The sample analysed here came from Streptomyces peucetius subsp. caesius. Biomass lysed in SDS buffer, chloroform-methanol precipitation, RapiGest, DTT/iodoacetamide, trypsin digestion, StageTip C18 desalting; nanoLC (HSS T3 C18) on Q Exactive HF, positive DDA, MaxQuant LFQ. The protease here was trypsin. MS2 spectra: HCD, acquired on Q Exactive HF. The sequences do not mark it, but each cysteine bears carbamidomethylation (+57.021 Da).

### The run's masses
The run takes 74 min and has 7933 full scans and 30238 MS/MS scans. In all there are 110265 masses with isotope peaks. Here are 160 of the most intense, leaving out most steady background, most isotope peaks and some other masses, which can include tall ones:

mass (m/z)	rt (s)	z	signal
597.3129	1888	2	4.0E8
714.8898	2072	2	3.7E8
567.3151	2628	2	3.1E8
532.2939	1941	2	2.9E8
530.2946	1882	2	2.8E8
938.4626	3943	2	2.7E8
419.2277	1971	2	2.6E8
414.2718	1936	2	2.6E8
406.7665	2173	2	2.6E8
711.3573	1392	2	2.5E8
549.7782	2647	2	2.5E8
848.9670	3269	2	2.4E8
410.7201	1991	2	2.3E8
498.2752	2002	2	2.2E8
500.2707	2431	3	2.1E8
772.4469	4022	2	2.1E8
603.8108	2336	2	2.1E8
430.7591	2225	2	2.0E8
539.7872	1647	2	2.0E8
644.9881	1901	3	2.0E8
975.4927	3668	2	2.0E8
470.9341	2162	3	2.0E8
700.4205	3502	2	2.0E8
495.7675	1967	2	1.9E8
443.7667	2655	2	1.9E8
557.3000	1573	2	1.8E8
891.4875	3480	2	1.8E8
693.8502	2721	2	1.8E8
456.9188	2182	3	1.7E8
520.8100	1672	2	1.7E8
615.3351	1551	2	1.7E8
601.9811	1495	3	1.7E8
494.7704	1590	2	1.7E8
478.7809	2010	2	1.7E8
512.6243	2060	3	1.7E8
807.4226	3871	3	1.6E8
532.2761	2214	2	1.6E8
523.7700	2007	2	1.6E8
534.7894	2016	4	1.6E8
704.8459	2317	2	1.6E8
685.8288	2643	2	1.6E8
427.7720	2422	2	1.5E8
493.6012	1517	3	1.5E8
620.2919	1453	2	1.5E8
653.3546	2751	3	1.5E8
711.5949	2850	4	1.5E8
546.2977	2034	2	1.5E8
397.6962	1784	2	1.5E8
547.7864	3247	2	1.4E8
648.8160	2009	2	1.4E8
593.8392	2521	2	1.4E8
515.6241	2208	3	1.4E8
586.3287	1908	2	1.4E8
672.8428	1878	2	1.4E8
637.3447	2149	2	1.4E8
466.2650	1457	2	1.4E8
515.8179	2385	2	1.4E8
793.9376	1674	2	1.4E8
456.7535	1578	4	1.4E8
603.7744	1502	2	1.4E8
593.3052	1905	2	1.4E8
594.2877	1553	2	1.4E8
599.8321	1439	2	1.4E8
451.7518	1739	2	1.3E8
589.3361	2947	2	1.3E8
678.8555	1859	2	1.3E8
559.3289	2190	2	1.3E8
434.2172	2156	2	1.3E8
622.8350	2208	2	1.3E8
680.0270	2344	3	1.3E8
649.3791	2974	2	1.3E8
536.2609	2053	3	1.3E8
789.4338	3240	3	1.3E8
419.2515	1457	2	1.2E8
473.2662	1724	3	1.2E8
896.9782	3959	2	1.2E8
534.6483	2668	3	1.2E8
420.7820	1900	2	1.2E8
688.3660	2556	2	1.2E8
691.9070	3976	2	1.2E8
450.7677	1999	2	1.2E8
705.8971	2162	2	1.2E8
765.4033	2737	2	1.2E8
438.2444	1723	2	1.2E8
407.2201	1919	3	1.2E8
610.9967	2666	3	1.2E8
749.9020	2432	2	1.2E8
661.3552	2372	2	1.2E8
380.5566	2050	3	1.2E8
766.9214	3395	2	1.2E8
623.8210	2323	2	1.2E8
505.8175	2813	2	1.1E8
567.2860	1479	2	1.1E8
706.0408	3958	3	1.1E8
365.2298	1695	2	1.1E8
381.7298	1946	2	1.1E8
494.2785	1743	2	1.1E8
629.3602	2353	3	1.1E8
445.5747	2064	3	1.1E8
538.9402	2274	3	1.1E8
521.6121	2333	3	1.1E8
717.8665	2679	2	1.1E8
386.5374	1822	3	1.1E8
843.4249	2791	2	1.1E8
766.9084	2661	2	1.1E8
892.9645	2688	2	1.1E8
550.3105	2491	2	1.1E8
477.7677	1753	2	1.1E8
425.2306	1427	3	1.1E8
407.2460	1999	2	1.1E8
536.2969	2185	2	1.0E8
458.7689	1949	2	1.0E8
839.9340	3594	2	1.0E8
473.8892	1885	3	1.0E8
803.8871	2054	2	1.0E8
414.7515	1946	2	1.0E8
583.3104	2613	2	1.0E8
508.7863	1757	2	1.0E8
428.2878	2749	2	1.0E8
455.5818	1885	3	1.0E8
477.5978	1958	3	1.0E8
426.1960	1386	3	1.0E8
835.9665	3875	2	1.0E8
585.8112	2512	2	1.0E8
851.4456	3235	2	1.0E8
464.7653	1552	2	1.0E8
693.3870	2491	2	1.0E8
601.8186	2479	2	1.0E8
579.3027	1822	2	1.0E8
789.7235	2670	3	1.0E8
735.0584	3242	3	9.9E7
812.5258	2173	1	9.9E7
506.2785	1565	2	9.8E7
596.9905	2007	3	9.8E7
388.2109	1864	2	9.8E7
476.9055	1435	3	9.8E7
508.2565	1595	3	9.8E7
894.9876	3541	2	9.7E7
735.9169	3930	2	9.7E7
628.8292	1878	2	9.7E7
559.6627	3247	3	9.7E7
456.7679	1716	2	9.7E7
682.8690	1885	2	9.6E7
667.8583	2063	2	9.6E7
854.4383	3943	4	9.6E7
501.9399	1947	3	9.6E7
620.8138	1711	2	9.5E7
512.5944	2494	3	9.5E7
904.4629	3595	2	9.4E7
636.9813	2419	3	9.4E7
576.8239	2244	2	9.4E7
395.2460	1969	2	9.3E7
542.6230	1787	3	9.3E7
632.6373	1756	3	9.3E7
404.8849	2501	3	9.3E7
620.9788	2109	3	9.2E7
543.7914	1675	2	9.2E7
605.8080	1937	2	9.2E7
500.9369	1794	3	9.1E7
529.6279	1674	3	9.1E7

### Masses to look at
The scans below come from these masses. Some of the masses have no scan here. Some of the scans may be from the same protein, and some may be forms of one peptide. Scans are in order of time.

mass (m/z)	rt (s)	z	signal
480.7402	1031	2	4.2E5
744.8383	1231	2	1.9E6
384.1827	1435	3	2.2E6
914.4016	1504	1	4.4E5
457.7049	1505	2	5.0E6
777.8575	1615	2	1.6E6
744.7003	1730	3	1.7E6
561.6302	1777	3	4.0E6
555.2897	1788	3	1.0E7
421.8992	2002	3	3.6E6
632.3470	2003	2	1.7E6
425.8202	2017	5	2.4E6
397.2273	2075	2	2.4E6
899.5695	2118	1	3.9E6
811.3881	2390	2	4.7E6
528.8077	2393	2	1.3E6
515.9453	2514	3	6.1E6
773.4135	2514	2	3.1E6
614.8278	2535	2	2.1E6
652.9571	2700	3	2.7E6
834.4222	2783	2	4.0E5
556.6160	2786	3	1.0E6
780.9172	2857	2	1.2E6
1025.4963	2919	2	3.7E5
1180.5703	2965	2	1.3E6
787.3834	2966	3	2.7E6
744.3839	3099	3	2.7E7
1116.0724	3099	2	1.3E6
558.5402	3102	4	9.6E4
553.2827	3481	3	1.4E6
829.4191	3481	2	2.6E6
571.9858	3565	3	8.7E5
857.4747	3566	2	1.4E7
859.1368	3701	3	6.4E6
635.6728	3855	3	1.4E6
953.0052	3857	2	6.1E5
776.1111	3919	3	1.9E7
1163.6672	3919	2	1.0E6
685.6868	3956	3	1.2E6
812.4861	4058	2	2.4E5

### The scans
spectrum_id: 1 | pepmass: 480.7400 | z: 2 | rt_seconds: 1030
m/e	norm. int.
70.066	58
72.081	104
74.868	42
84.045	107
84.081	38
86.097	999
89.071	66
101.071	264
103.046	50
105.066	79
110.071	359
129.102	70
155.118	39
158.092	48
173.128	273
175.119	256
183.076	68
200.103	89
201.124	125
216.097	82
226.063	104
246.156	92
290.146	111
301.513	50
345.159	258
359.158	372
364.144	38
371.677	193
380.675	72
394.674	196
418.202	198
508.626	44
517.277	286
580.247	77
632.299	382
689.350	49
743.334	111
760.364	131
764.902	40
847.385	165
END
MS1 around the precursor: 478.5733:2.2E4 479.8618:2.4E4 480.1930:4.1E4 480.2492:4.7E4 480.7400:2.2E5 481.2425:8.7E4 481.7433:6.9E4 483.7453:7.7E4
Putative peptide: LSQDVQDR
Conf.: 99%
Matched peaks: imm. L/I = 86.097 | y5 = 632.299 | y4 = 517.277 | a2 = 173.128 | imm. Q = 101.071 | y1 = 175.119 | y3 = 418.202 | y6-H2O^2 = 371.677 | y7 = 847.385 | y6 = 760.364 | b2 = 201.124 | y6-NH3 = 743.334 | y2 = 290.146 | imm. Q-NH3 = 84.045 | imm. V = 72.081 | internal SQ = 216.097 | y1-NH3 = 158.092

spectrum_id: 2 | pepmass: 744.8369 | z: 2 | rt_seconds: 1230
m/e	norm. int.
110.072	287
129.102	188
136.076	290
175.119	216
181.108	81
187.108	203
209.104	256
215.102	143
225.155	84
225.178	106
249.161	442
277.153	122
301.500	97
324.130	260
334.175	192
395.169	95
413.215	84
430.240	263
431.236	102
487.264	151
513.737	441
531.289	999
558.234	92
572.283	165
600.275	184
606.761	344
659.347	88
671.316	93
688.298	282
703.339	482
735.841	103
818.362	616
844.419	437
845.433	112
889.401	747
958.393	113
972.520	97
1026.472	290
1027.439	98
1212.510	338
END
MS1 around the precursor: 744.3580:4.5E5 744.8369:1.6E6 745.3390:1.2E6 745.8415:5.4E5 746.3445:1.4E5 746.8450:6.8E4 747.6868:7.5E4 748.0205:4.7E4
Putative peptide: IYGEHADGDTPSAR
Conf.: 90%
Protein: Class I SAM-dependent methyltransferase (OGH68_24605, A0ABY6II33)
Matched peaks: y5 = 531.289 | y9 = 889.401 | y8 = 818.362 | y7 = 703.339 | a2 = 249.161 | y10^2 = 513.737 | y12^2 = 606.761 | y12 = 1212.510 | y10 = 1026.472 | imm. Y = 136.076 | imm. H = 110.072 | y13^2 = 688.298 | y4 = 430.240 | internal GEH = 324.130 | internal HA = 209.104 | y1 = 175.119 | b3 = 334.175 | b5 = 600.275 | a5 = 572.283 | b2 = 277.153 | b9 = 958.393 | prec-H2O^2 = 735.841 | internal GEHA = 395.169 | b6 = 671.316 | y4-NH3 = 413.215 | internal HA-CO = 181.108

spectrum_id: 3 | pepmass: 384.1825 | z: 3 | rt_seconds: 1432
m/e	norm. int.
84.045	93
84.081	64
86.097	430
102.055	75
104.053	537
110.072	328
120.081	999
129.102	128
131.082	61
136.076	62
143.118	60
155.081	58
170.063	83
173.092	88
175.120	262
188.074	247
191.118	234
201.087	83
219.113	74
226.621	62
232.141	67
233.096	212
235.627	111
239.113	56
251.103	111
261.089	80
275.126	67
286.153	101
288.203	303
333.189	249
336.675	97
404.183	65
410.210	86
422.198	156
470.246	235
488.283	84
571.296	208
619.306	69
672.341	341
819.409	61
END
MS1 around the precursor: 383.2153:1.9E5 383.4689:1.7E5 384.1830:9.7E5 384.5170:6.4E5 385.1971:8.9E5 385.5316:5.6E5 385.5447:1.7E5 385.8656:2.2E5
Putative peptide: MEAFTTHTGR
Conf.: 99%
Matched peaks: imm. F = 120.081 | imm. M = 104.053 | y6 = 672.341 | imm. H = 110.072 | y1 = 175.120 | y3 = 333.189 | y4 = 470.246 | internal AF-CO = 191.118 | a2 = 233.096 | y5 = 571.296 | y4^2 = 235.627 | y5^2 = 286.153 | y6^2 = 336.675 | imm. E-H2O = 84.045 | internal EA-CO = 173.092 | y7^2 = 410.210 | internal EA = 201.087 | b2 = 261.089 | imm. E = 102.055 | internal AF = 219.113 | y2 = 232.141 | y4-H2O^2 = 226.621 | y7 = 819.409 | internal TH = 239.113

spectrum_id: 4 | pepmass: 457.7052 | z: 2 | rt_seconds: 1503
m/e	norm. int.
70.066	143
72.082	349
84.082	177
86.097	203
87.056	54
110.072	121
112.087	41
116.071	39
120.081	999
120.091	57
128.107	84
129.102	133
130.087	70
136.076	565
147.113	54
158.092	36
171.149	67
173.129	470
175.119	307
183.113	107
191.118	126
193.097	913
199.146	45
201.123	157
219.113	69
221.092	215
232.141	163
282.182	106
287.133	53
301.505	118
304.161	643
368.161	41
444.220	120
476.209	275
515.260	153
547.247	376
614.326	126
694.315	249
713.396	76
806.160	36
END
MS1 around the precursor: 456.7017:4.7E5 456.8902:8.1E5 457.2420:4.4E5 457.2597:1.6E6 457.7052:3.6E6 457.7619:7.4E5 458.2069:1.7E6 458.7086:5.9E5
Putative peptide: GYFAGDER
Conf.: 99%
Protein: Class I SAM-dependent methyltransferase (OGH68_24605, A0ABY6II33)
Matched peaks: imm. F = 120.081 | a2 = 193.097 | y2 = 304.161 | imm. Y = 136.076 | y5 = 547.247 | y1 = 175.119 | y4 = 476.209 | y6 = 694.315 | b2 = 221.092 | internal FA-CO = 191.118 | internal FA = 219.113 | y2-NH3 = 287.133 | imm. R-NH3 = 112.087 | b3 = 368.161 | y1-NH3 = 158.092
Looks chimeric with: VTVVAPDGR, charge 2, m/z 457.26; its peaks: b2 = 201.123 | y2 = 232.141 | y4 = 444.220 | y5 = 515.260 | y6 = 614.326 | y7 = 713.396

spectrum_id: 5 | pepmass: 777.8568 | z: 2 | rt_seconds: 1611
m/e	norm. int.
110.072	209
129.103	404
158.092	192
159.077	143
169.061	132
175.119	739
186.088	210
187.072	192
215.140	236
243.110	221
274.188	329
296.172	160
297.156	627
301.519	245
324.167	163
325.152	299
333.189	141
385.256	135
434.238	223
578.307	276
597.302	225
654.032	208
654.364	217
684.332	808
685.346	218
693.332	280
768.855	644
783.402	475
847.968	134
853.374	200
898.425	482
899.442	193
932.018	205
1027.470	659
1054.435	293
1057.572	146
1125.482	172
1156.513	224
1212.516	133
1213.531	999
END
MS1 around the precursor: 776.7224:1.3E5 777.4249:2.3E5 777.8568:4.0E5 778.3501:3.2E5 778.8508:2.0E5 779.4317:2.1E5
Putative peptide: QGGVGEEDVSYTSAR
Conf.: 99%
Matched peaks: y11 = 1213.531 | y6 = 684.332 | y1 = 175.119 | y9 = 1027.470 | prec-H2O^2 = 768.855 | y8 = 898.425 | y7 = 783.402 | b4-NH3 = 325.152 | y5 = 597.302 | y10 = 1156.513 | y4 = 434.238 | b3 = 243.110 | b2 = 186.088 | b9-H2O = 853.374 | a2 = 158.092 | internal GE = 187.072 | b4-H2O = 324.167 | internal SA = 159.077 | y3 = 333.189 | b2-NH3 = 169.061

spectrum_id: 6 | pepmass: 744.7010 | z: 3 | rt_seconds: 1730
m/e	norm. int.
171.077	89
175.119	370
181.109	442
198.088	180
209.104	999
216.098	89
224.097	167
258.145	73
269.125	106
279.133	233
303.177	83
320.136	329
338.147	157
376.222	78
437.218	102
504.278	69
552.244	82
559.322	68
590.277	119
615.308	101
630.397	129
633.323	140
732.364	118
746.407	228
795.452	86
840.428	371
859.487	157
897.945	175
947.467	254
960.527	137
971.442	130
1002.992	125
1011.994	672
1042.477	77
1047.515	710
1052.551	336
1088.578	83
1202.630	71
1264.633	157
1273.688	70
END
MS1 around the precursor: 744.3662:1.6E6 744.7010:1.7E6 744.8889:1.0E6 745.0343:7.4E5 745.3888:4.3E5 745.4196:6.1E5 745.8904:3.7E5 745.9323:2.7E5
Putative peptide: HAEVDTSARPDAGEVHALAER at M+1
Conf.: 99%
Matched peaks: b2 = 209.104 | y20^2 = 1047.515 | y19^2 = 1011.994 | a2 = 181.109 | y16^2 = 840.428 | y1 = 175.119 | y10 = 1052.551 | b3-H2O = 320.136 | y18^2 = 947.467 | y17^2 = 897.945 | b3 = 338.147 | y12 = 1264.633 | y19-H2O^2 = 1002.992 | b11^2 = 590.277 | b4 = 437.218 | y7 = 795.452 | b5 = 552.244 | y5 = 559.322

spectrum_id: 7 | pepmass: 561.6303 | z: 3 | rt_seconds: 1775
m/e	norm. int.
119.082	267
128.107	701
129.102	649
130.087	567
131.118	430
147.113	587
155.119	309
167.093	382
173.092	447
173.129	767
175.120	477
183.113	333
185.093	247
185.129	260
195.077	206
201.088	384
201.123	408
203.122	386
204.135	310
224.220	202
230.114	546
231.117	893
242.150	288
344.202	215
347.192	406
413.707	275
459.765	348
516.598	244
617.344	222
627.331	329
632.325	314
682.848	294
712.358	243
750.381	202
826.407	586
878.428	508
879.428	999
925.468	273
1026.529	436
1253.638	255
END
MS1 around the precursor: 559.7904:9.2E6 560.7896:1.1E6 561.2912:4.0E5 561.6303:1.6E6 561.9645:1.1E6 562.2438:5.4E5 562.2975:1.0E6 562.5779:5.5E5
Putative peptide: no confident match

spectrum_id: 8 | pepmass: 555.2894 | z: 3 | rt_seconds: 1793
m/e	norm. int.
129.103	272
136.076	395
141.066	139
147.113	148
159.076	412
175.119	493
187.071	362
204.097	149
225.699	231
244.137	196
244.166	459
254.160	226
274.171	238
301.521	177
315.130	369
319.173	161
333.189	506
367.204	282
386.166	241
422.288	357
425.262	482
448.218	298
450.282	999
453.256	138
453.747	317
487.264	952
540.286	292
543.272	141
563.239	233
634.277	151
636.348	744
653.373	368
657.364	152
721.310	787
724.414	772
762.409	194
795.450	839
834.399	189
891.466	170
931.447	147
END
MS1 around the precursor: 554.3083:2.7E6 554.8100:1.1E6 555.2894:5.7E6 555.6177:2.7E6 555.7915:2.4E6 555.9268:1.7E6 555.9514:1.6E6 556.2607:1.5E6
Putative peptide: ADPRPVPPISADDTGR
Conf.: 90%
Matched peaks: internal PRPV = 450.282 | y7 = 721.310 | b6 = 636.348 | y3 = 333.189 | y1 = 175.119 | a2 = 159.076 | b2 = 187.071 | y4 = 448.218 | b7^2 = 367.204 | y5 = 563.239 | y8 = 834.399 | y6 = 634.277 | y9 = 931.447

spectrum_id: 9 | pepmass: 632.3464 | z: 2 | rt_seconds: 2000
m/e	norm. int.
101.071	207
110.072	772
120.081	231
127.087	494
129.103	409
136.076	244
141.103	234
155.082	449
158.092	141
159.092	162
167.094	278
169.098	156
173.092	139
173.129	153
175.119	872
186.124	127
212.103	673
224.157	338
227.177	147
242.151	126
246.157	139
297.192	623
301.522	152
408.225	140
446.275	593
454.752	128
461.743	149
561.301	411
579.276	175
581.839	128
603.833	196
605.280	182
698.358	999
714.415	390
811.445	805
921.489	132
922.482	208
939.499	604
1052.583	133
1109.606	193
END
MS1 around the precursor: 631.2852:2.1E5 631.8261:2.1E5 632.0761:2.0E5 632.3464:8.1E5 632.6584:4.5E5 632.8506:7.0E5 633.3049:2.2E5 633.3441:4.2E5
Putative peptide: GPGLQLHDSLAR
Conf.: 99%
Matched peaks: y6 = 698.358 | y1 = 175.119 | y7 = 811.445 | imm. H = 110.072 | b3 = 212.103 | y8 = 939.499 | y4 = 446.275 | a2 = 127.087 | b2 = 155.082 | y5 = 561.301 | y8-NH3 = 922.482 | imm. Q = 101.071 | y11^2 = 603.833 | y10 = 1109.606 | y8-NH3^2 = 461.743 | y1-NH3 = 158.092 | y2 = 246.157 | y9 = 1052.583 | y8-H2O = 921.489 | internal LQ = 242.151

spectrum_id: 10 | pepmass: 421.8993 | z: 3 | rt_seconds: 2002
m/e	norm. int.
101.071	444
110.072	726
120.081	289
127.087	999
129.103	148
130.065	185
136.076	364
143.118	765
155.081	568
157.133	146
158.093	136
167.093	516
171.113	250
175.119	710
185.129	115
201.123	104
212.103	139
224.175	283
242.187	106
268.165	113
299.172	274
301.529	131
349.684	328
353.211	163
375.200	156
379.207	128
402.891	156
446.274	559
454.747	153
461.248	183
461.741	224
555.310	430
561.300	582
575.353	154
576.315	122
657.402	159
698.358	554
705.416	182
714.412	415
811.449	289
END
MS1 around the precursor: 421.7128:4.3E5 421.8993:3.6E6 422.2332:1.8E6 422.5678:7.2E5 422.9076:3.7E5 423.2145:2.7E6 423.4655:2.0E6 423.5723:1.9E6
Same neutral mass as scan 9, at another charge and at about the same time. The peaks in common include that scan's b2, b3, y1, y4, y5, y6 and y7.
Putative peptide: GPGLQLHDSLAR
Conf.: 99%
Matched peaks: a2 = 127.087 | internal GL-CO = 143.118 | imm. H = 110.072 | y1 = 175.119 | y5 = 561.300 | b2 = 155.081 | y4 = 446.274 | y6 = 698.358 | imm. Q = 101.071 | y10^2 = 555.310 | y6^2 = 349.684 | y7 = 811.449 | internal GLQ = 299.172 | internal GL = 171.113 | y8-NH3^2 = 461.741 | y8-H2O^2 = 461.248 | y11^3 = 402.891 | internal LA-CO = 157.133 | b3 = 212.103 | y1-NH3 = 158.093 | internal QLH = 379.207 | internal LA = 185.129 | internal PGL = 268.165 | internal SL = 201.123

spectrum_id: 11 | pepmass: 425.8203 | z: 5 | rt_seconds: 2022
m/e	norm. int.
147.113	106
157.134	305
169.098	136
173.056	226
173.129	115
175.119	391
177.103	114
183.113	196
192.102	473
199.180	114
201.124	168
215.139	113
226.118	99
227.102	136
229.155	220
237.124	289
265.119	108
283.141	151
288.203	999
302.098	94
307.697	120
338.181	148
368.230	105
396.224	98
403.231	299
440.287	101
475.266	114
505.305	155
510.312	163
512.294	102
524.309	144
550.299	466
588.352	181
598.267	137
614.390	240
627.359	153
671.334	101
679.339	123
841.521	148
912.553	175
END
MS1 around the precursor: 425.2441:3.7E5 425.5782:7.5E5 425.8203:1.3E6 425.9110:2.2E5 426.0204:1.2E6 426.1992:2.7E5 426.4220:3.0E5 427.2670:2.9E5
Putative peptide: AIEVGDKAPEFELKDNHGR
Conf.: 60%
Protein: Peroxiredoxin (OGH68_10705, A0ABY6I4K8), if the peptide is right
Matched peaks: y1 = 175.119 | a2 = 157.134 | y5 = 598.267 | y11^2 = 671.334
Looks chimeric with: DGEFDLR, charge 2, m/z 426.20; its peaks: b2 = 173.056 | y2 = 288.203 | b3 = 302.098 | y3 = 403.231 | y4 = 550.299 | y5 = 679.339

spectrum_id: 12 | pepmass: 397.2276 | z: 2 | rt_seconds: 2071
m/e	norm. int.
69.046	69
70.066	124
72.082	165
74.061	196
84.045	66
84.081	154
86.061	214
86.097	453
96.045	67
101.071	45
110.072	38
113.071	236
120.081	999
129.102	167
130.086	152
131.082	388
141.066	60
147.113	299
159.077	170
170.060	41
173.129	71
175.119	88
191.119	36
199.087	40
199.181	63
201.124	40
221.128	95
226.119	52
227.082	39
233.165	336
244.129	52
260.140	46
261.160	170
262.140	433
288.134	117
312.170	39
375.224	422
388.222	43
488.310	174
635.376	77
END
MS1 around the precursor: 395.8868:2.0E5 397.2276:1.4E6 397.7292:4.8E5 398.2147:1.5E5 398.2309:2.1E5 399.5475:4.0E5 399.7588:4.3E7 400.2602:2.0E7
Putative peptide: GTFIIDK
Conf.: 99%
Protein: Peroxiredoxin (OGH68_10705, A0ABY6I4K8)
Matched peaks: imm. F = 120.081 | imm. L/I = 86.097 | y2 = 262.140 | y3 = 375.224 | a2 = 131.082 | internal FI-CO = 233.165 | y1 = 147.113 | imm. T = 74.061 | y4 = 488.310 | b2 = 159.077 | internal FI = 261.160 | y1-H2O = 129.102 | imm. K-NH3 = 84.081 | y1-NH3 = 130.086 | b3-H2O = 288.134 | y5 = 635.376 | b2-H2O = 141.066 | y2-H2O = 244.129 | prec-H2O^2 = 388.222

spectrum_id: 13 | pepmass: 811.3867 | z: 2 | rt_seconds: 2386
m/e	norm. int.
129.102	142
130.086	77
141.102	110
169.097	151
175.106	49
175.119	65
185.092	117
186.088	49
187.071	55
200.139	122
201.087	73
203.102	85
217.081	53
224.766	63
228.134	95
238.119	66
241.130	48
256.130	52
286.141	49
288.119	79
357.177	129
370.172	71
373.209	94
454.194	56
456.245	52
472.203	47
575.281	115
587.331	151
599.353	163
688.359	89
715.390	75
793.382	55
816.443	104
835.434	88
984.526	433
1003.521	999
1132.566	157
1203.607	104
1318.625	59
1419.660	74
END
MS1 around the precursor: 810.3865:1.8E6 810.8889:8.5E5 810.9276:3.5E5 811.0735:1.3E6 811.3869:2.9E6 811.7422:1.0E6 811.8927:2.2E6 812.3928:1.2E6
Putative peptide: TTTDAEPAFLSSPER
Conf.: 90%
Matched peaks: y9 = 1003.521 | y10 = 1132.566 | internal PA = 169.097 | b2-H2O = 185.092 | y5 = 575.281 | internal PA-CO = 141.102 | y11 = 1203.607 | y6 = 688.359 | y7 = 835.434 | b2 = 203.102 | internal TDA = 288.119 | y13 = 1419.660 | internal AE = 201.087 | y1 = 175.119 | b13 = 1318.625 | internal DA = 187.071 | internal TD = 217.081 | b3-H2O = 286.141 | a2 = 175.106 | b5-H2O = 472.203

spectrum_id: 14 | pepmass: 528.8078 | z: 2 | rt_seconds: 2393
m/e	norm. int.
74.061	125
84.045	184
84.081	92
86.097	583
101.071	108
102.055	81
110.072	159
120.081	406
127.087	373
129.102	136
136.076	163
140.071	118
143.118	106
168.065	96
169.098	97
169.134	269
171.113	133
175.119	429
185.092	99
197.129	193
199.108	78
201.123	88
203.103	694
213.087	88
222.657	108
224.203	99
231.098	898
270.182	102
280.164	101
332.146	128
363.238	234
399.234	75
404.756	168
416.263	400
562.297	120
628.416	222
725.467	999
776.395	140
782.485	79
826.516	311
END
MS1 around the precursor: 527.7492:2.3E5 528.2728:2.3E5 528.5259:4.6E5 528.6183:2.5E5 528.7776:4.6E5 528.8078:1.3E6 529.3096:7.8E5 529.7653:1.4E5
Putative peptide: TETPVLGLAR
Conf.: 99%
Protein: Coproporphyrinogen III oxidase (hemG, A0ABY6IGT2)
Matched peaks: y7 = 725.467 | b2 = 231.098 | a2 = 203.103 | imm. L/I = 86.097 | y1 = 175.119 | y4 = 416.263 | y8 = 826.516 | internal PV-CO = 169.134 | y7^2 = 363.238 | y6 = 628.416 | internal PV = 197.129 | imm. E-H2O = 84.045 | y8-H2O^2 = 404.756 | internal LG = 171.113 | b3 = 332.146 | a1 = 74.061 | internal LG-CO = 143.118 | internal VLG = 270.182 | b2-H2O = 213.087 | imm. E = 102.055 | internal TP = 199.108 | y4-NH3 = 399.234

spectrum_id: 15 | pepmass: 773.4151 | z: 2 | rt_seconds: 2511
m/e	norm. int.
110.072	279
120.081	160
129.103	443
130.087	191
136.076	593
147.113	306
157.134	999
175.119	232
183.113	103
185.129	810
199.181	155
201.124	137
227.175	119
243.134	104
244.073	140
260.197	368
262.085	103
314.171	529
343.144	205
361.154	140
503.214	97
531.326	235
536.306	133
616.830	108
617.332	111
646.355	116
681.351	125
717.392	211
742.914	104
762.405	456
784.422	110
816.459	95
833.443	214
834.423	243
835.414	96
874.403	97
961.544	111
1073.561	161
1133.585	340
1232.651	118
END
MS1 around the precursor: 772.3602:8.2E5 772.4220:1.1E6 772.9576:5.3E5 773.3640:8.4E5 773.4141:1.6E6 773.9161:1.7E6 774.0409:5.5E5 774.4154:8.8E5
Putative peptide: AIEVGDKAPEFELK
Conf.: 99%
Protein: Peroxiredoxin (OGH68_10705, A0ABY6I4K8)
Matched peaks: a2 = 157.134 | b2 = 185.129 | b3 = 314.171 | y6 = 762.405 | y1-H2O = 129.103 | y2 = 260.197 | y10 = 1133.585 | y1 = 147.113 | y7 = 833.443 | y1-NH3 = 130.087 | imm. F = 120.081 | y4 = 536.306 | y12^2 = 681.351 | y11 = 1232.651 | y8 = 961.544 | y11^2 iso1 = 617.332 | b8 = 784.422 | y11^2 = 616.830 | internal IE = 243.134 | internal PEFE = 503.214

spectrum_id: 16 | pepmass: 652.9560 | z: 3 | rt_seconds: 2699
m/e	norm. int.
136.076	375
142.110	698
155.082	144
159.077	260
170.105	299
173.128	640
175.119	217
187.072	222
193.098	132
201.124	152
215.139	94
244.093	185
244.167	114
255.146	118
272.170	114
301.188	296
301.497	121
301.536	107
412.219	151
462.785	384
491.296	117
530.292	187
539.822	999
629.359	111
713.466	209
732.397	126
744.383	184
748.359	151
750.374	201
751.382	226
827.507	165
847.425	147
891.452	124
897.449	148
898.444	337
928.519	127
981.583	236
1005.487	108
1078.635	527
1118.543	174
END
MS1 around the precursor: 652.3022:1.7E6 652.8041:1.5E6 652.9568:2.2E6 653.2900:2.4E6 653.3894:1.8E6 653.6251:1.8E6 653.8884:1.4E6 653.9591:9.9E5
Putative peptide: unknown

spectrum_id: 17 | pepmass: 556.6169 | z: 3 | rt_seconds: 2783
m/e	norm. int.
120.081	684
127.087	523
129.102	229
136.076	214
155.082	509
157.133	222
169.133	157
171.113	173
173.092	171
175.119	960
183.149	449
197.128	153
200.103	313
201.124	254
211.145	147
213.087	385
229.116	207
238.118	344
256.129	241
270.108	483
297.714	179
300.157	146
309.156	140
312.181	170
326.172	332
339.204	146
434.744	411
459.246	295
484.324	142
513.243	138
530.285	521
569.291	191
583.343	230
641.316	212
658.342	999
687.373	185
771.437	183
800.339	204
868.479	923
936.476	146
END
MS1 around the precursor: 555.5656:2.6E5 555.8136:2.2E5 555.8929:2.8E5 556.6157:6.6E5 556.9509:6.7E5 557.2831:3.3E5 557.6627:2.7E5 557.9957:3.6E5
Putative peptide: GPTAGFGPDPIQAFHR
Conf.: 99%
Matched peaks: y5 = 658.342 | y1 = 175.119 | y7 = 868.479 | imm. F = 120.081 | a2 = 127.087 | y4 = 530.285 | b2 = 155.082 | internal GPD = 270.108 | internal PI-CO = 183.149 | y7^2 = 434.744 | internal PD = 213.087 | b3-H2O = 238.118 | internal DPI = 326.172 | internal QA = 200.103 | y3 = 459.246 | b3 = 256.129 | y5-NH3 = 641.316 | y10^2 = 569.291 | internal TA = 173.092 | y2 = 312.181 | internal PI = 211.145 | internal PIQ = 339.204 | b4-H2O = 309.156 | b6-H2O = 513.243

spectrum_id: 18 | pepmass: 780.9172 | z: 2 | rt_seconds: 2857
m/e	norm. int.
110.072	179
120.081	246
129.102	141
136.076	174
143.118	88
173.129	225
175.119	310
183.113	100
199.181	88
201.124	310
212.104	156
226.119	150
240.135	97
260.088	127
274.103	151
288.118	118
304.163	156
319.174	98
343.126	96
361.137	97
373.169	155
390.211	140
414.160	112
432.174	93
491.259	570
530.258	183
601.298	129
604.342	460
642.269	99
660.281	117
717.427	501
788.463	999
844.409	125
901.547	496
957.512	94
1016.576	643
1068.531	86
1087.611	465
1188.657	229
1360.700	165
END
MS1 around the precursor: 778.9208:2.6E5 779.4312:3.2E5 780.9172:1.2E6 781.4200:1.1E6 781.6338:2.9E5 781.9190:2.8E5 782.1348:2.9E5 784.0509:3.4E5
Putative peptide: LSGDTADIALITASGR
Conf.: 99%
Matched peaks: y8 = 788.463 | y10 = 1016.576 | y5 = 491.259 | y7 = 717.427 | y9 = 901.547 | y11 = 1087.611 | y6 = 604.342 | y1 = 175.119 | b2 = 201.124 | y12 = 1188.657 | a2 = 173.129 | y14 = 1360.700 | b4 = 373.169 | internal GDT = 274.103 | y4 = 390.211 | internal SGD = 260.088 | b9 = 844.409 | internal DTA = 288.118 | b7 = 660.281 | b2-H2O = 183.113 | b7-H2O = 642.269 | y3 = 319.174 | b3-H2O = 240.135 | internal SGDT = 361.137

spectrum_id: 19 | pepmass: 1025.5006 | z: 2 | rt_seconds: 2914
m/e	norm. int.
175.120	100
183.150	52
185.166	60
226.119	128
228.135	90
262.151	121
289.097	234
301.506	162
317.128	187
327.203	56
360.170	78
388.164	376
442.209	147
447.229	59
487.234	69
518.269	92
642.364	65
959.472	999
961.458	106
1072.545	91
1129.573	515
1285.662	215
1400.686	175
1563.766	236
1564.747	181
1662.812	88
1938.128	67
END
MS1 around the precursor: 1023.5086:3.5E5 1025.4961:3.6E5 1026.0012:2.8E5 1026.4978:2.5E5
Putative peptide: VCGAVYDGVGIPACIASGQR
Conf.: 99%
Protein: Coproporphyrinogen III oxidase (hemG, A0ABY6IGT2)
Matched peaks: y9 = 959.472 | y11 = 1129.573 | b4 = 388.164 | y15 = 1563.766 | internal CGA = 289.097 | y13 = 1285.662 | b3 = 317.128 | y14 = 1400.686 | internal IPAC = 442.209 | y1 = 175.120 | y5 = 518.269 | y10 = 1072.545 | internal GAV = 228.135 | y16 = 1662.812 | a4 = 360.170 | b5 = 487.234 | y4 = 447.229 | internal GVGI = 327.203

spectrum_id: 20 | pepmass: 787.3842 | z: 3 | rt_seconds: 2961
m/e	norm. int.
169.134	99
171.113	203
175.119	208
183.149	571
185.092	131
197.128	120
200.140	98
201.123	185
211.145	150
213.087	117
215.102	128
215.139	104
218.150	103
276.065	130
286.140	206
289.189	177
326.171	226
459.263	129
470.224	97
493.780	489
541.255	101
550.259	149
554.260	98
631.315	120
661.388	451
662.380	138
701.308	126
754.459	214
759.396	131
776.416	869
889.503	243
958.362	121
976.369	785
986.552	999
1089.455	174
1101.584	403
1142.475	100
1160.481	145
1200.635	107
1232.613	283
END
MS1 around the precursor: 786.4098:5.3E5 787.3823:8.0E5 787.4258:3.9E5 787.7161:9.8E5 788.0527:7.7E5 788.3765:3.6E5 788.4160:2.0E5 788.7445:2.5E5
Putative peptide: IGDGTGAECDIAVDPIDGTTLAAK
Conf.: 99%
Matched peaks: y10 = 986.552 | y8 = 776.416 | b10 = 976.369 | internal PI-CO = 183.149 | y10^2 = 493.780 | y7 = 661.388 | y11 = 1101.584 | y9 = 889.503 | internal DPI = 326.171 | b3 = 286.140 | b2 = 171.113 | y2-NH3 = 201.123 | y3 = 289.189 | b11 = 1089.455 | internal PI = 211.145 | b12 = 1160.481 | internal DP-CO = 185.092 | y8-NH3 = 759.396 | internal CD = 276.065 | internal VD = 215.102 | b8 = 701.308 | b10-H2O = 958.362 | internal TL-H2O = 197.128 | internal DP = 213.087 | internal TL = 215.139 | y2 = 218.150 | b12-H2O = 1142.475 | y2-H2O = 200.140 | b7-H2O = 554.260

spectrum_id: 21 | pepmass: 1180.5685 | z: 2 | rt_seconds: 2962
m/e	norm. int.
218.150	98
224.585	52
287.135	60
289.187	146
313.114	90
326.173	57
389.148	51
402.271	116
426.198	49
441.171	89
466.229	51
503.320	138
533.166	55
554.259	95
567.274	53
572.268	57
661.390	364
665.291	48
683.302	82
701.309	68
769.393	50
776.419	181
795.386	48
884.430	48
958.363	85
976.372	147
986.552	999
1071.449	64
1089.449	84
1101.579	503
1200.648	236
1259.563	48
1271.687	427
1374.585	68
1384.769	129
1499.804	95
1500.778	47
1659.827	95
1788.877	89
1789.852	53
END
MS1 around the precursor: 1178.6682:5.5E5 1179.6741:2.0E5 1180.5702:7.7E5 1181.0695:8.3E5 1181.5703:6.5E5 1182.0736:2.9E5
The same neutral mass as scan 20, in a different charge state and at about the same time. Shared peaks include that scan's b10, b11, y2, y3, y7, y8, y10 and y11.
Putative peptide: IGDGTGAECDIAVDPIDGTTLAAK
Conf.: 99%
Matched peaks: y10 = 986.552 | y11 = 1101.579 | y13 = 1271.687 | y7 = 661.390 | y12 = 1200.648 | y8 = 776.419 | b10 = 976.372 | y3 = 289.187 | y5 = 503.320 | y14 = 1384.769 | y4 = 402.271 | y2 = 218.150 | y15 = 1499.804 | y16 = 1659.827 | b7-H2O = 554.259 | y17 = 1788.877 | b10-H2O = 958.363 | b11 = 1089.449 | b8-H2O = 683.302 | b14 = 1374.585 | b8 = 701.309 | b11-H2O = 1071.449 | internal GTGA = 287.135 | b7 = 572.268 | internal DPI = 326.173 | internal CDI = 389.148 | b5-H2O = 426.198 | b13 = 1259.563

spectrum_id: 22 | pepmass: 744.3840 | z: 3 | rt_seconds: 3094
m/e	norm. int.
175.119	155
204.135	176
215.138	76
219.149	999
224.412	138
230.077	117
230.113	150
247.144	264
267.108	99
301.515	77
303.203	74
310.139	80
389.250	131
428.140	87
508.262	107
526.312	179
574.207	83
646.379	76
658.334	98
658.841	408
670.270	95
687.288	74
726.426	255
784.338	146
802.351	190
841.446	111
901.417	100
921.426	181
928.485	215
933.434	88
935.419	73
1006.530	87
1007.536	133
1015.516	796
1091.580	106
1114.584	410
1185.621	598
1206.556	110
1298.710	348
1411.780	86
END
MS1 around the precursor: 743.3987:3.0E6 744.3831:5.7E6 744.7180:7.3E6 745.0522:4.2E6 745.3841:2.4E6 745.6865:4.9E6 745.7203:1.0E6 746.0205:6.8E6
Putative peptide: FVNDDTQLLAVSSDSIHTLR
Conf.: 99%
Protein: Peroxiredoxin (OGH68_10705, A0ABY6I4K8)
Matched peaks: a2 = 219.149 | y9 = 1015.516 | y11 = 1185.621 | y10 = 1114.584 | y12 = 1298.710 | b2 = 247.144 | y6 = 726.426 | y8 = 928.485 | y4 = 526.312 | y1 = 175.119 | internal TQ = 230.113 | y3 = 389.250 | internal ND = 230.077 | y7 = 841.446 | y9^2 = 508.262 | b8 = 933.434 | y13 = 1411.780 | internal TL = 215.138

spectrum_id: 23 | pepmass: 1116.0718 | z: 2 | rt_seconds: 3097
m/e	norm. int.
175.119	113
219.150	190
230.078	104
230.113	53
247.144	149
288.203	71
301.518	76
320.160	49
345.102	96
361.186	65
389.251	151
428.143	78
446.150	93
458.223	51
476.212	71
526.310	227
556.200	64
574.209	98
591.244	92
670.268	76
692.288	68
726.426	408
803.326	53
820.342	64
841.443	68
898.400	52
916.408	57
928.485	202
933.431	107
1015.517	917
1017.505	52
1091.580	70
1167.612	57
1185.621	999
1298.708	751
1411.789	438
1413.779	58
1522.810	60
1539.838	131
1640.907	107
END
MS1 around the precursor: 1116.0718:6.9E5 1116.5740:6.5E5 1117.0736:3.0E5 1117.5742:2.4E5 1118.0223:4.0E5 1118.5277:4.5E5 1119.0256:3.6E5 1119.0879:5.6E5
Same neutral mass as scan 22, at another charge and at about the same time. Shared peaks include scan 22's y3, y4, y6, y8, y9, y11, y12 and y13.
Putative peptide: FVNDDTQLLAVSSDSIHTLR
Conf.: 99%
Protein: Peroxiredoxin (OGH68_10705, A0ABY6I4K8)
Matched peaks: y11 = 1185.621 | y9 = 1015.517 | y12 = 1298.708 | y13 = 1411.789 | y6 = 726.426 | y4 = 526.310 | y8 = 928.485 | a2 = 219.150 | y3 = 389.251 | b2 = 247.144 | y14 = 1539.838 | y1 = 175.119 | y15 = 1640.907 | b8 = 933.431 | internal ND = 230.078 | b5-NH3 = 574.209 | internal NDD = 345.102 | internal NDDT = 446.150 | b5 = 591.244 | y2 = 288.203 | b4 = 476.212 | b6 = 692.288 | b3 = 361.186 | b7 = 820.342 | y14-NH3 = 1522.810 | b8-NH3 = 916.408 | y11-H2O = 1167.612 | b7-NH3 = 803.326 | internal TQ = 230.113 | internal DTQL = 458.223

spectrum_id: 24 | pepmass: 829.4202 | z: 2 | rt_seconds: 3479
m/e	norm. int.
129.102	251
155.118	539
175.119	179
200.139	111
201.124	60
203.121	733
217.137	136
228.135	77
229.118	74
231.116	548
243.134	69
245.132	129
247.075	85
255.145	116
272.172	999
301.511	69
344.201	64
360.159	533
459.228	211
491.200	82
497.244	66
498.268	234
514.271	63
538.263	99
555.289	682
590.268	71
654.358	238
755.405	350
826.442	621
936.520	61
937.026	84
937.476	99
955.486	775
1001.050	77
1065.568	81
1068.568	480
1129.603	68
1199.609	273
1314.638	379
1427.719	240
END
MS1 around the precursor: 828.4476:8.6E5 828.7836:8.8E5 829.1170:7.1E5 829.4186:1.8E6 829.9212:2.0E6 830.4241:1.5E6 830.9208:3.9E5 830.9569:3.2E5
Putative peptide: VMLDMLEATVGPEPR
Conf.: 99%
Protein: Class I SAM-dependent methyltransferase (OGH68_24605, A0ABY6II33)
Matched peaks: y2 = 272.172 | y9 = 955.486 | a2 = 203.121 | y5 = 555.289 | y8 = 826.442 | b2 = 231.116 | internal MLD = 360.159 | y10 = 1068.568 | y12 = 1314.638 | y7 = 755.405 | y11 = 1199.609 | y13 = 1427.719 | y6 = 654.358 | y4 = 498.268 | b4 = 459.228 | y1 = 175.119 | internal ML-CO = 217.137 | internal ML = 245.132 | y2-NH3 = 255.145 | y5-NH3 = 538.263 | y9-H2O = 937.476 | internal DM = 247.075 | internal MLDM = 491.200 | internal LD = 229.118 | b5 = 590.268 | internal LE = 243.134 | b3 = 344.201 | internal TV = 201.124

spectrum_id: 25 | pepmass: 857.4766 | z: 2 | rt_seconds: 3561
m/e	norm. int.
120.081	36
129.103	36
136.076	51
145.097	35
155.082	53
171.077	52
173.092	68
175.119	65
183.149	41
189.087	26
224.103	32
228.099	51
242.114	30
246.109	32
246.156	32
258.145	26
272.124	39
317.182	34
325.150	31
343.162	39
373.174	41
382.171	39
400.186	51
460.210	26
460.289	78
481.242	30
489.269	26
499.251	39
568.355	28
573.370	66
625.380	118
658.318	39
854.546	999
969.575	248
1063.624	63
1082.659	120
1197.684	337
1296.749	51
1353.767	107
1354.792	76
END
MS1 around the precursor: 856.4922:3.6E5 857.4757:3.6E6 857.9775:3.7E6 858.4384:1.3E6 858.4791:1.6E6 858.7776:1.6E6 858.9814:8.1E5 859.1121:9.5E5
Putative peptide: ATSTGVDLDPALLTIAR
Conf.: 99%
Protein: Class I SAM-dependent methyltransferase (OGH68_24605, A0ABY6II33)
Matched peaks: y8 = 854.546 | y11 = 1197.684 | y9 = 969.575 | y10 = 1082.659 | y13 = 1353.767 | y4 = 460.289 | b2 = 173.092 | y5 = 573.370 | y1 = 175.119 | b2-H2O = 155.082 | internal TS-H2O = 171.077 | y12 = 1296.749 | internal STG-H2O = 228.099 | b5-H2O = 400.186 | internal TGVD = 373.174 | internal GVD = 272.124 | b6-H2O = 499.251 | b4-H2O = 343.162 | a2 = 145.097 | internal STG = 246.109 | y2 = 246.156 | b3-H2O = 242.114 | internal TGV = 258.145 | internal TS = 189.087

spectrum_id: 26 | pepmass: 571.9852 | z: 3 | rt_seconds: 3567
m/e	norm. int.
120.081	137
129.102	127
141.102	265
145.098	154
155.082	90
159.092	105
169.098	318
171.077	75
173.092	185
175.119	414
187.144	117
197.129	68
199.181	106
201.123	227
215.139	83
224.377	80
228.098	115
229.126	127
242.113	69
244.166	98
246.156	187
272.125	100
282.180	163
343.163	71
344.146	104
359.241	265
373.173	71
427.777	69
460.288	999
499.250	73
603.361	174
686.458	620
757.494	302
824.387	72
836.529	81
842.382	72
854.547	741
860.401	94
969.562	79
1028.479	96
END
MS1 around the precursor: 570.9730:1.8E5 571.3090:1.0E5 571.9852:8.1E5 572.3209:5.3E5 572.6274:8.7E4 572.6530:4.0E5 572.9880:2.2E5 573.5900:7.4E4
Same neutral mass as scan 25, at another charge and at about the same time. Shared peaks include that scan's b2, y1, y2, y4 and y8.
Putative peptide: ATSTGVDLDPALLTIAR
Conf.: 99%
Protein: Class I SAM-dependent methyltransferase (OGH68_24605, A0ABY6II33)
Matched peaks: y4 = 460.288 | y8 = 854.547 | y6 = 686.458 | y1 = 175.119 | internal PA = 169.098 | y7 = 757.494 | y3 = 359.241 | internal PA-CO = 141.102 | y2 = 246.156 | b2 = 173.092 | internal PAL = 282.180 | a2 = 145.098 | internal LT-CO = 187.144 | internal DLD = 344.146 | internal GVD = 272.125 | b9 = 860.401 | b2-H2O = 155.082 | internal LT = 215.139 | y8-H2O = 836.529 | b6-H2O = 499.250 | internal TGVD = 373.173 | b4-H2O = 343.163 | b3-H2O = 242.113 | y8^2 = 427.777 | internal LT-H2O = 197.129

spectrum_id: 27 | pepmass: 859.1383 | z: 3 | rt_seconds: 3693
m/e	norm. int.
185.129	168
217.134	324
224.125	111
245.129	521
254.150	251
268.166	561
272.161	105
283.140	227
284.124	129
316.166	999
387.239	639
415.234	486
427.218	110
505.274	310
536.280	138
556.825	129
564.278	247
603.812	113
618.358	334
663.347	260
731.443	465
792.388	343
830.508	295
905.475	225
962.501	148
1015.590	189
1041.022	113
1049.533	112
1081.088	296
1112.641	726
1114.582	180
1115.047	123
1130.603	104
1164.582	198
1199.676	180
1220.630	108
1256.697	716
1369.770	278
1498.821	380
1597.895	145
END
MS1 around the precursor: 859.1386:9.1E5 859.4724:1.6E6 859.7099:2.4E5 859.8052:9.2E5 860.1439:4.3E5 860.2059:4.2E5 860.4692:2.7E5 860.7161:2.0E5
Putative peptide: FPAVPVTEHVEIGSPGQVLLSAATR
Conf.: 99%
Matched peaks: b3 = 316.166 | y11 = 1112.641 | y13 = 1256.697 | a4 = 387.239 | internal PAV = 268.166 | b2 = 245.129 | b4 = 415.234 | y7 = 731.443 | y15 = 1498.821 | y6 = 618.358 | a2 = 217.134 | y5 = 505.274 | y21^2 = 1081.088 | y8 = 830.508 | y14 = 1369.770 | internal PVTEHV = 663.347 | internal LSA-H2O = 254.150 | internal PVTEH = 564.278 | internal PGQ = 283.140 | y10 = 1015.590 | y12 = 1199.676 | y16 = 1597.895 | y11^2 = 556.825 | b11^2 = 603.812 | internal PVTE = 427.218 | internal LSA = 272.161

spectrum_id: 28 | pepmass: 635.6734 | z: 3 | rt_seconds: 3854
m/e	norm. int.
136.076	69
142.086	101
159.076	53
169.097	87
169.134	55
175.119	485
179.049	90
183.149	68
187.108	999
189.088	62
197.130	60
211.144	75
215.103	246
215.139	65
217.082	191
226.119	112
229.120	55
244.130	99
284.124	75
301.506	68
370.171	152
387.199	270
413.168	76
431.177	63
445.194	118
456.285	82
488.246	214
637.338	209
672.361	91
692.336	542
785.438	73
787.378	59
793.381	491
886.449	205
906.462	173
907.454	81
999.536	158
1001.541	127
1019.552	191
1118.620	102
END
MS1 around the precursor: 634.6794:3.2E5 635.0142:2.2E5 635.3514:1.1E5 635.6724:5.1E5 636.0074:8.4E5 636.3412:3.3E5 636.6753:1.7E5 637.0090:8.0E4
Putative peptide: DVSELDKVLLTGFTPDR
Conf.: 99%
Matched peaks: a2 = 187.108 | y6 = 692.336 | y7 = 793.381 | y1 = 175.119 | y3 = 387.199 | b2 = 215.103 | y4 = 488.246 | b8 = 886.449 | y9 = 1019.552 | internal SE = 217.082 | y8 = 906.462 | b9 = 999.536 | y3-NH3 = 370.171 | y9-H2O = 1001.541 | internal SELD = 445.194 | y10 = 1118.620 | internal DK = 244.130 | internal LDKV = 456.285 | b4-H2O = 413.168 | b3-H2O = 284.124 | internal LT = 215.139 | b4 = 431.177 | internal SE-CO = 189.088 | internal LT-H2O = 197.130 | b7 = 787.378 | internal LD = 229.120 | internal TG = 159.076

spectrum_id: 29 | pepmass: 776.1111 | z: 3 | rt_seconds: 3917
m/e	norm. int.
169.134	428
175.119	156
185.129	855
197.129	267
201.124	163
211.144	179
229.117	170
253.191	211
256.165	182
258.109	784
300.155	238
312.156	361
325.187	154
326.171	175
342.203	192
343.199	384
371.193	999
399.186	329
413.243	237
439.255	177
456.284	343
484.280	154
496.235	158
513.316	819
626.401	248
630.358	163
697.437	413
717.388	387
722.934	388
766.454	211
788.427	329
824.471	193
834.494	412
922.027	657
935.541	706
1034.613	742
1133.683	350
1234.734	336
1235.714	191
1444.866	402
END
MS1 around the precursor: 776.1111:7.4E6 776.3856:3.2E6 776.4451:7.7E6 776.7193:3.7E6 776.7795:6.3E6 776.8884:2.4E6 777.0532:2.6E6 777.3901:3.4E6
Putative peptide: LAADLPVDSPLTVVTHALPVAAR
Conf.: 99%
Matched peaks: b4 = 371.193 | b2 = 185.129 | y5 = 513.316 | internal AAD = 258.109 | y10 = 1034.613 | y9 = 935.541 | y18^2 = 922.027 | internal PV-CO = 169.134 | y7 = 697.437 | y8 = 834.494 | y14 = 1444.866 | y14^2 = 722.934 | a4 = 343.199 | internal PVD = 312.156 | y11 = 1133.683 | a5 = 456.284 | y12 = 1234.734 | internal PVDS = 399.186 | internal PV = 197.129 | y6 = 626.401 | internal ADL = 300.155 | y15^2 = 766.454 | b3 = 256.165 | internal LP = 211.144 | internal DLP = 326.171 | internal DL = 229.117 | internal TV = 201.124 | y1 = 175.119 | b5 = 484.280

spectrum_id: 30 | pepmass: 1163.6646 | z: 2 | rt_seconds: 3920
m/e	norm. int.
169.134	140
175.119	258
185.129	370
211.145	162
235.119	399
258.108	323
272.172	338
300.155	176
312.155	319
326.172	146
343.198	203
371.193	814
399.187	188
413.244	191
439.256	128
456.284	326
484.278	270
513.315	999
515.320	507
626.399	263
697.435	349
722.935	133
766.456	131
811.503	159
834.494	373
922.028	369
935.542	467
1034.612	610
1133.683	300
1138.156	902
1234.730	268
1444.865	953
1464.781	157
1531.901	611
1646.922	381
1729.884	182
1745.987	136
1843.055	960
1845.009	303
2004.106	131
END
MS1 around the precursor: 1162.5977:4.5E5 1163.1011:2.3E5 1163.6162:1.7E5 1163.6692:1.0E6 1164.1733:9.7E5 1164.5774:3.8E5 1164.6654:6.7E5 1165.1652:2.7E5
The same neutral mass as scan 29, at another charge and at about the same time. Recurring here: that scan's y9, y10, y11, y12, y14, y14^2, y15^2 and y18^2.
Putative peptide: LAADLPVDSPLTVVTHALPVAAR
Conf.: 99%
Matched peaks: y5 = 513.315 | y18 = 1843.055 | y14 = 1444.865 | b4 = 371.193 | y15 = 1531.901 | y10 = 1034.612 | y9 = 935.542 | y16 = 1646.922 | y8 = 834.494 | b2 = 185.129 | y18^2 = 922.028 | y7 = 697.435 | a5 = 456.284 | internal AAD = 258.108 | internal PVD = 312.155 | y11 = 1133.683 | b5 = 484.278 | y12 = 1234.730 | y6 = 626.399 | y1 = 175.119 | a4 = 343.198 | internal PVDS = 399.187 | internal ADL = 300.155 | internal LP = 211.145 | internal DLP = 326.172 | y17 = 1745.987 | y14^2 = 722.935 | y15^2 = 766.456

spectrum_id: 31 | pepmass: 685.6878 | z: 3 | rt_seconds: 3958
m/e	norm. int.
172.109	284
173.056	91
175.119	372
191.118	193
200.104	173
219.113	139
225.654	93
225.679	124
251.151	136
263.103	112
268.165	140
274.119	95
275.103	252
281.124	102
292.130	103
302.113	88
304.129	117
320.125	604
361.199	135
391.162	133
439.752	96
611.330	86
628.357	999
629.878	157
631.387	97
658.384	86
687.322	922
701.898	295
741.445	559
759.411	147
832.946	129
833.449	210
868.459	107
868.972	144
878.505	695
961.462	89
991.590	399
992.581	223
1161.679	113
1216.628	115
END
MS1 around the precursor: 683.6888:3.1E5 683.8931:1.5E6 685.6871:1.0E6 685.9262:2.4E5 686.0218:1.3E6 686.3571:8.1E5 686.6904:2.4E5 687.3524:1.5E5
Putative peptide: DGFAFDSGPGLLHLPAVWR
Conf.: 99%
Matched peaks: y5 = 628.357 | y7 = 878.505 | b3 = 320.125 | y6 = 741.445 | y8 = 991.590 | y1 = 175.119 | y13^2 = 701.898 | y15^2 iso1 = 833.449 | internal FA-CO = 191.118 | y11^2 = 629.878 | y14^2 = 759.411 | internal PGL = 268.165 | internal FA = 219.113 | internal LH = 251.151 | y2 = 361.199 | b4 = 391.162 | y15^2 = 832.946 | y10 = 1161.679 | internal FD = 263.103 | y16^2 = 868.459 | a3 = 292.130 | y7^2 = 439.752 | b2 = 173.056 | b3-H2O = 302.113 | y5-NH3 = 611.330 | y12^2 = 658.384

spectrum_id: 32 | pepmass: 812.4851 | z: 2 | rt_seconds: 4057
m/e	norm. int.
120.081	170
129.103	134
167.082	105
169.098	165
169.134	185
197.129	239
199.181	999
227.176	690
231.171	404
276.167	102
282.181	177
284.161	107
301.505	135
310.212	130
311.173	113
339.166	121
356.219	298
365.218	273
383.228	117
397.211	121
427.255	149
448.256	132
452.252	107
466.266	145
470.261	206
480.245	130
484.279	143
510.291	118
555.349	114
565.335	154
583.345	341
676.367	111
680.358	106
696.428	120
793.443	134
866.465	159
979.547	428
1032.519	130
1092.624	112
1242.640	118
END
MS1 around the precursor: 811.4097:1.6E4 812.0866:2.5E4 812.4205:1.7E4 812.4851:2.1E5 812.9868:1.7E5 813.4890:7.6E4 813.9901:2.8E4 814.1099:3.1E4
Putative peptide: LIEAGVLDPALTTVVL
Conf.: 99%
Matched peaks: a2 = 199.181 | b2 = 227.176 | b10 = 979.547 | y2 = 231.171 | b6 = 583.345 | b3 = 356.219 | internal PAL = 282.181 | internal PA = 169.098 | b6-H2O = 565.335 | b4 = 427.255 | b5-H2O = 466.266 | b5 = 484.279 | b8-H2O = 793.443 | internal LDPA = 397.211 | b7 = 696.428 | internal PALT = 383.228 | a6 = 555.349 | b11 = 1092.624

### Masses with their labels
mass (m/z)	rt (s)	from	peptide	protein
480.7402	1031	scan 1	LSQDVQDR	-
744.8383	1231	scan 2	IYGEHADGDTPSAR	Class I SAM-dependent methyltransferase (A0ABY6II33)
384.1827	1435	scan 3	MEAFTTHTGR	-
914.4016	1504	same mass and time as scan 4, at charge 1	GYFAGDER	Class I SAM-dependent methyltransferase (A0ABY6II33)
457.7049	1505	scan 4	GYFAGDER	Class I SAM-dependent methyltransferase (A0ABY6II33)
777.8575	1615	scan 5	QGGVGEEDVSYTSAR	-
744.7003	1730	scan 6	HAEVDTSARPDAGEVHALAER at M+1	-
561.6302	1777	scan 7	no label	-
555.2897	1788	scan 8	ADPRPVPPISADDTGR	-
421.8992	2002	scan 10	GPGLQLHDSLAR	-
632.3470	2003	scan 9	GPGLQLHDSLAR	-
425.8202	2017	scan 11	AIEVGDKAPEFELKDNHGR (uncertain)	Peroxiredoxin (A0ABY6I4K8), if the peptide is right
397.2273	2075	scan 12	GTFIIDK	Peroxiredoxin (A0ABY6I4K8)
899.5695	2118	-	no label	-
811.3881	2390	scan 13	TTTDAEPAFLSSPER	-
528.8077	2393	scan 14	TETPVLGLAR	hemG
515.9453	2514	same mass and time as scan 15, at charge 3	AIEVGDKAPEFELK	Peroxiredoxin (A0ABY6I4K8)
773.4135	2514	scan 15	AIEVGDKAPEFELK	Peroxiredoxin (A0ABY6I4K8)
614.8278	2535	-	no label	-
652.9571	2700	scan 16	no label	-
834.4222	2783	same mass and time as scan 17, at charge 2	GPTAGFGPDPIQAFHR	-
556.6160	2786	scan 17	GPTAGFGPDPIQAFHR	-
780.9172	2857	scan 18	LSGDTADIALITASGR	-
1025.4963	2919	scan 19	VCGAVYDGVGIPACIASGQR	hemG
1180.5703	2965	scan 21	IGDGTGAECDIAVDPIDGTTLAAK	-
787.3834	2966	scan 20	IGDGTGAECDIAVDPIDGTTLAAK	-
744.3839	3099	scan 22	FVNDDTQLLAVSSDSIHTLR	Peroxiredoxin (A0ABY6I4K8)
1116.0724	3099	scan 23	FVNDDTQLLAVSSDSIHTLR	Peroxiredoxin (A0ABY6I4K8)
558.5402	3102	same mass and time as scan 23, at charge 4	FVNDDTQLLAVSSDSIHTLR	Peroxiredoxin (A0ABY6I4K8)
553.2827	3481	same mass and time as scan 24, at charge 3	VMLDMLEATVGPEPR	Class I SAM-dependent methyltransferase (A0ABY6II33)
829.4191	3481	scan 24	VMLDMLEATVGPEPR	Class I SAM-dependent methyltransferase (A0ABY6II33)
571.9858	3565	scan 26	ATSTGVDLDPALLTIAR	Class I SAM-dependent methyltransferase (A0ABY6II33)
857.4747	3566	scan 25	ATSTGVDLDPALLTIAR	Class I SAM-dependent methyltransferase (A0ABY6II33)
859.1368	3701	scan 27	FPAVPVTEHVEIGSPGQVLLSAATR	-
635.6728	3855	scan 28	DVSELDKVLLTGFTPDR	-
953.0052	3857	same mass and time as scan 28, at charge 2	DVSELDKVLLTGFTPDR	-
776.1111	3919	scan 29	LAADLPVDSPLTVVTHALPVAAR	-
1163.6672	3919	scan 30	LAADLPVDSPLTVVTHALPVAAR	-
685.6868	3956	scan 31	DGFAFDSGPGLLHLPAVWR	-
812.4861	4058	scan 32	LIEAGVLDPALTTVVL	-

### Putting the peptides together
- Scans 2, 4, 24, 25 and 26: 4 peptides of Class I SAM-dependent methyltransferase (OGH68_24605, A0ABY6II33). These scans cover residues 10-24, 46-70 and 186-199 of its 229 residues.
- Scans 12, 15, 22 and 23: 3 peptides of Peroxiredoxin (OGH68_10705, A0ABY6I4K8). These scans cover residues 2-15, 60-79 and 118-124 of its 152 residues. Scan 11 may belong here too.
- Scans 14 and 19: 2 peptides of Coproporphyrinogen III oxidase (hemG, A0ABY6IGT2). These scans cover residues 246-255 and 436-455 of its 476 residues.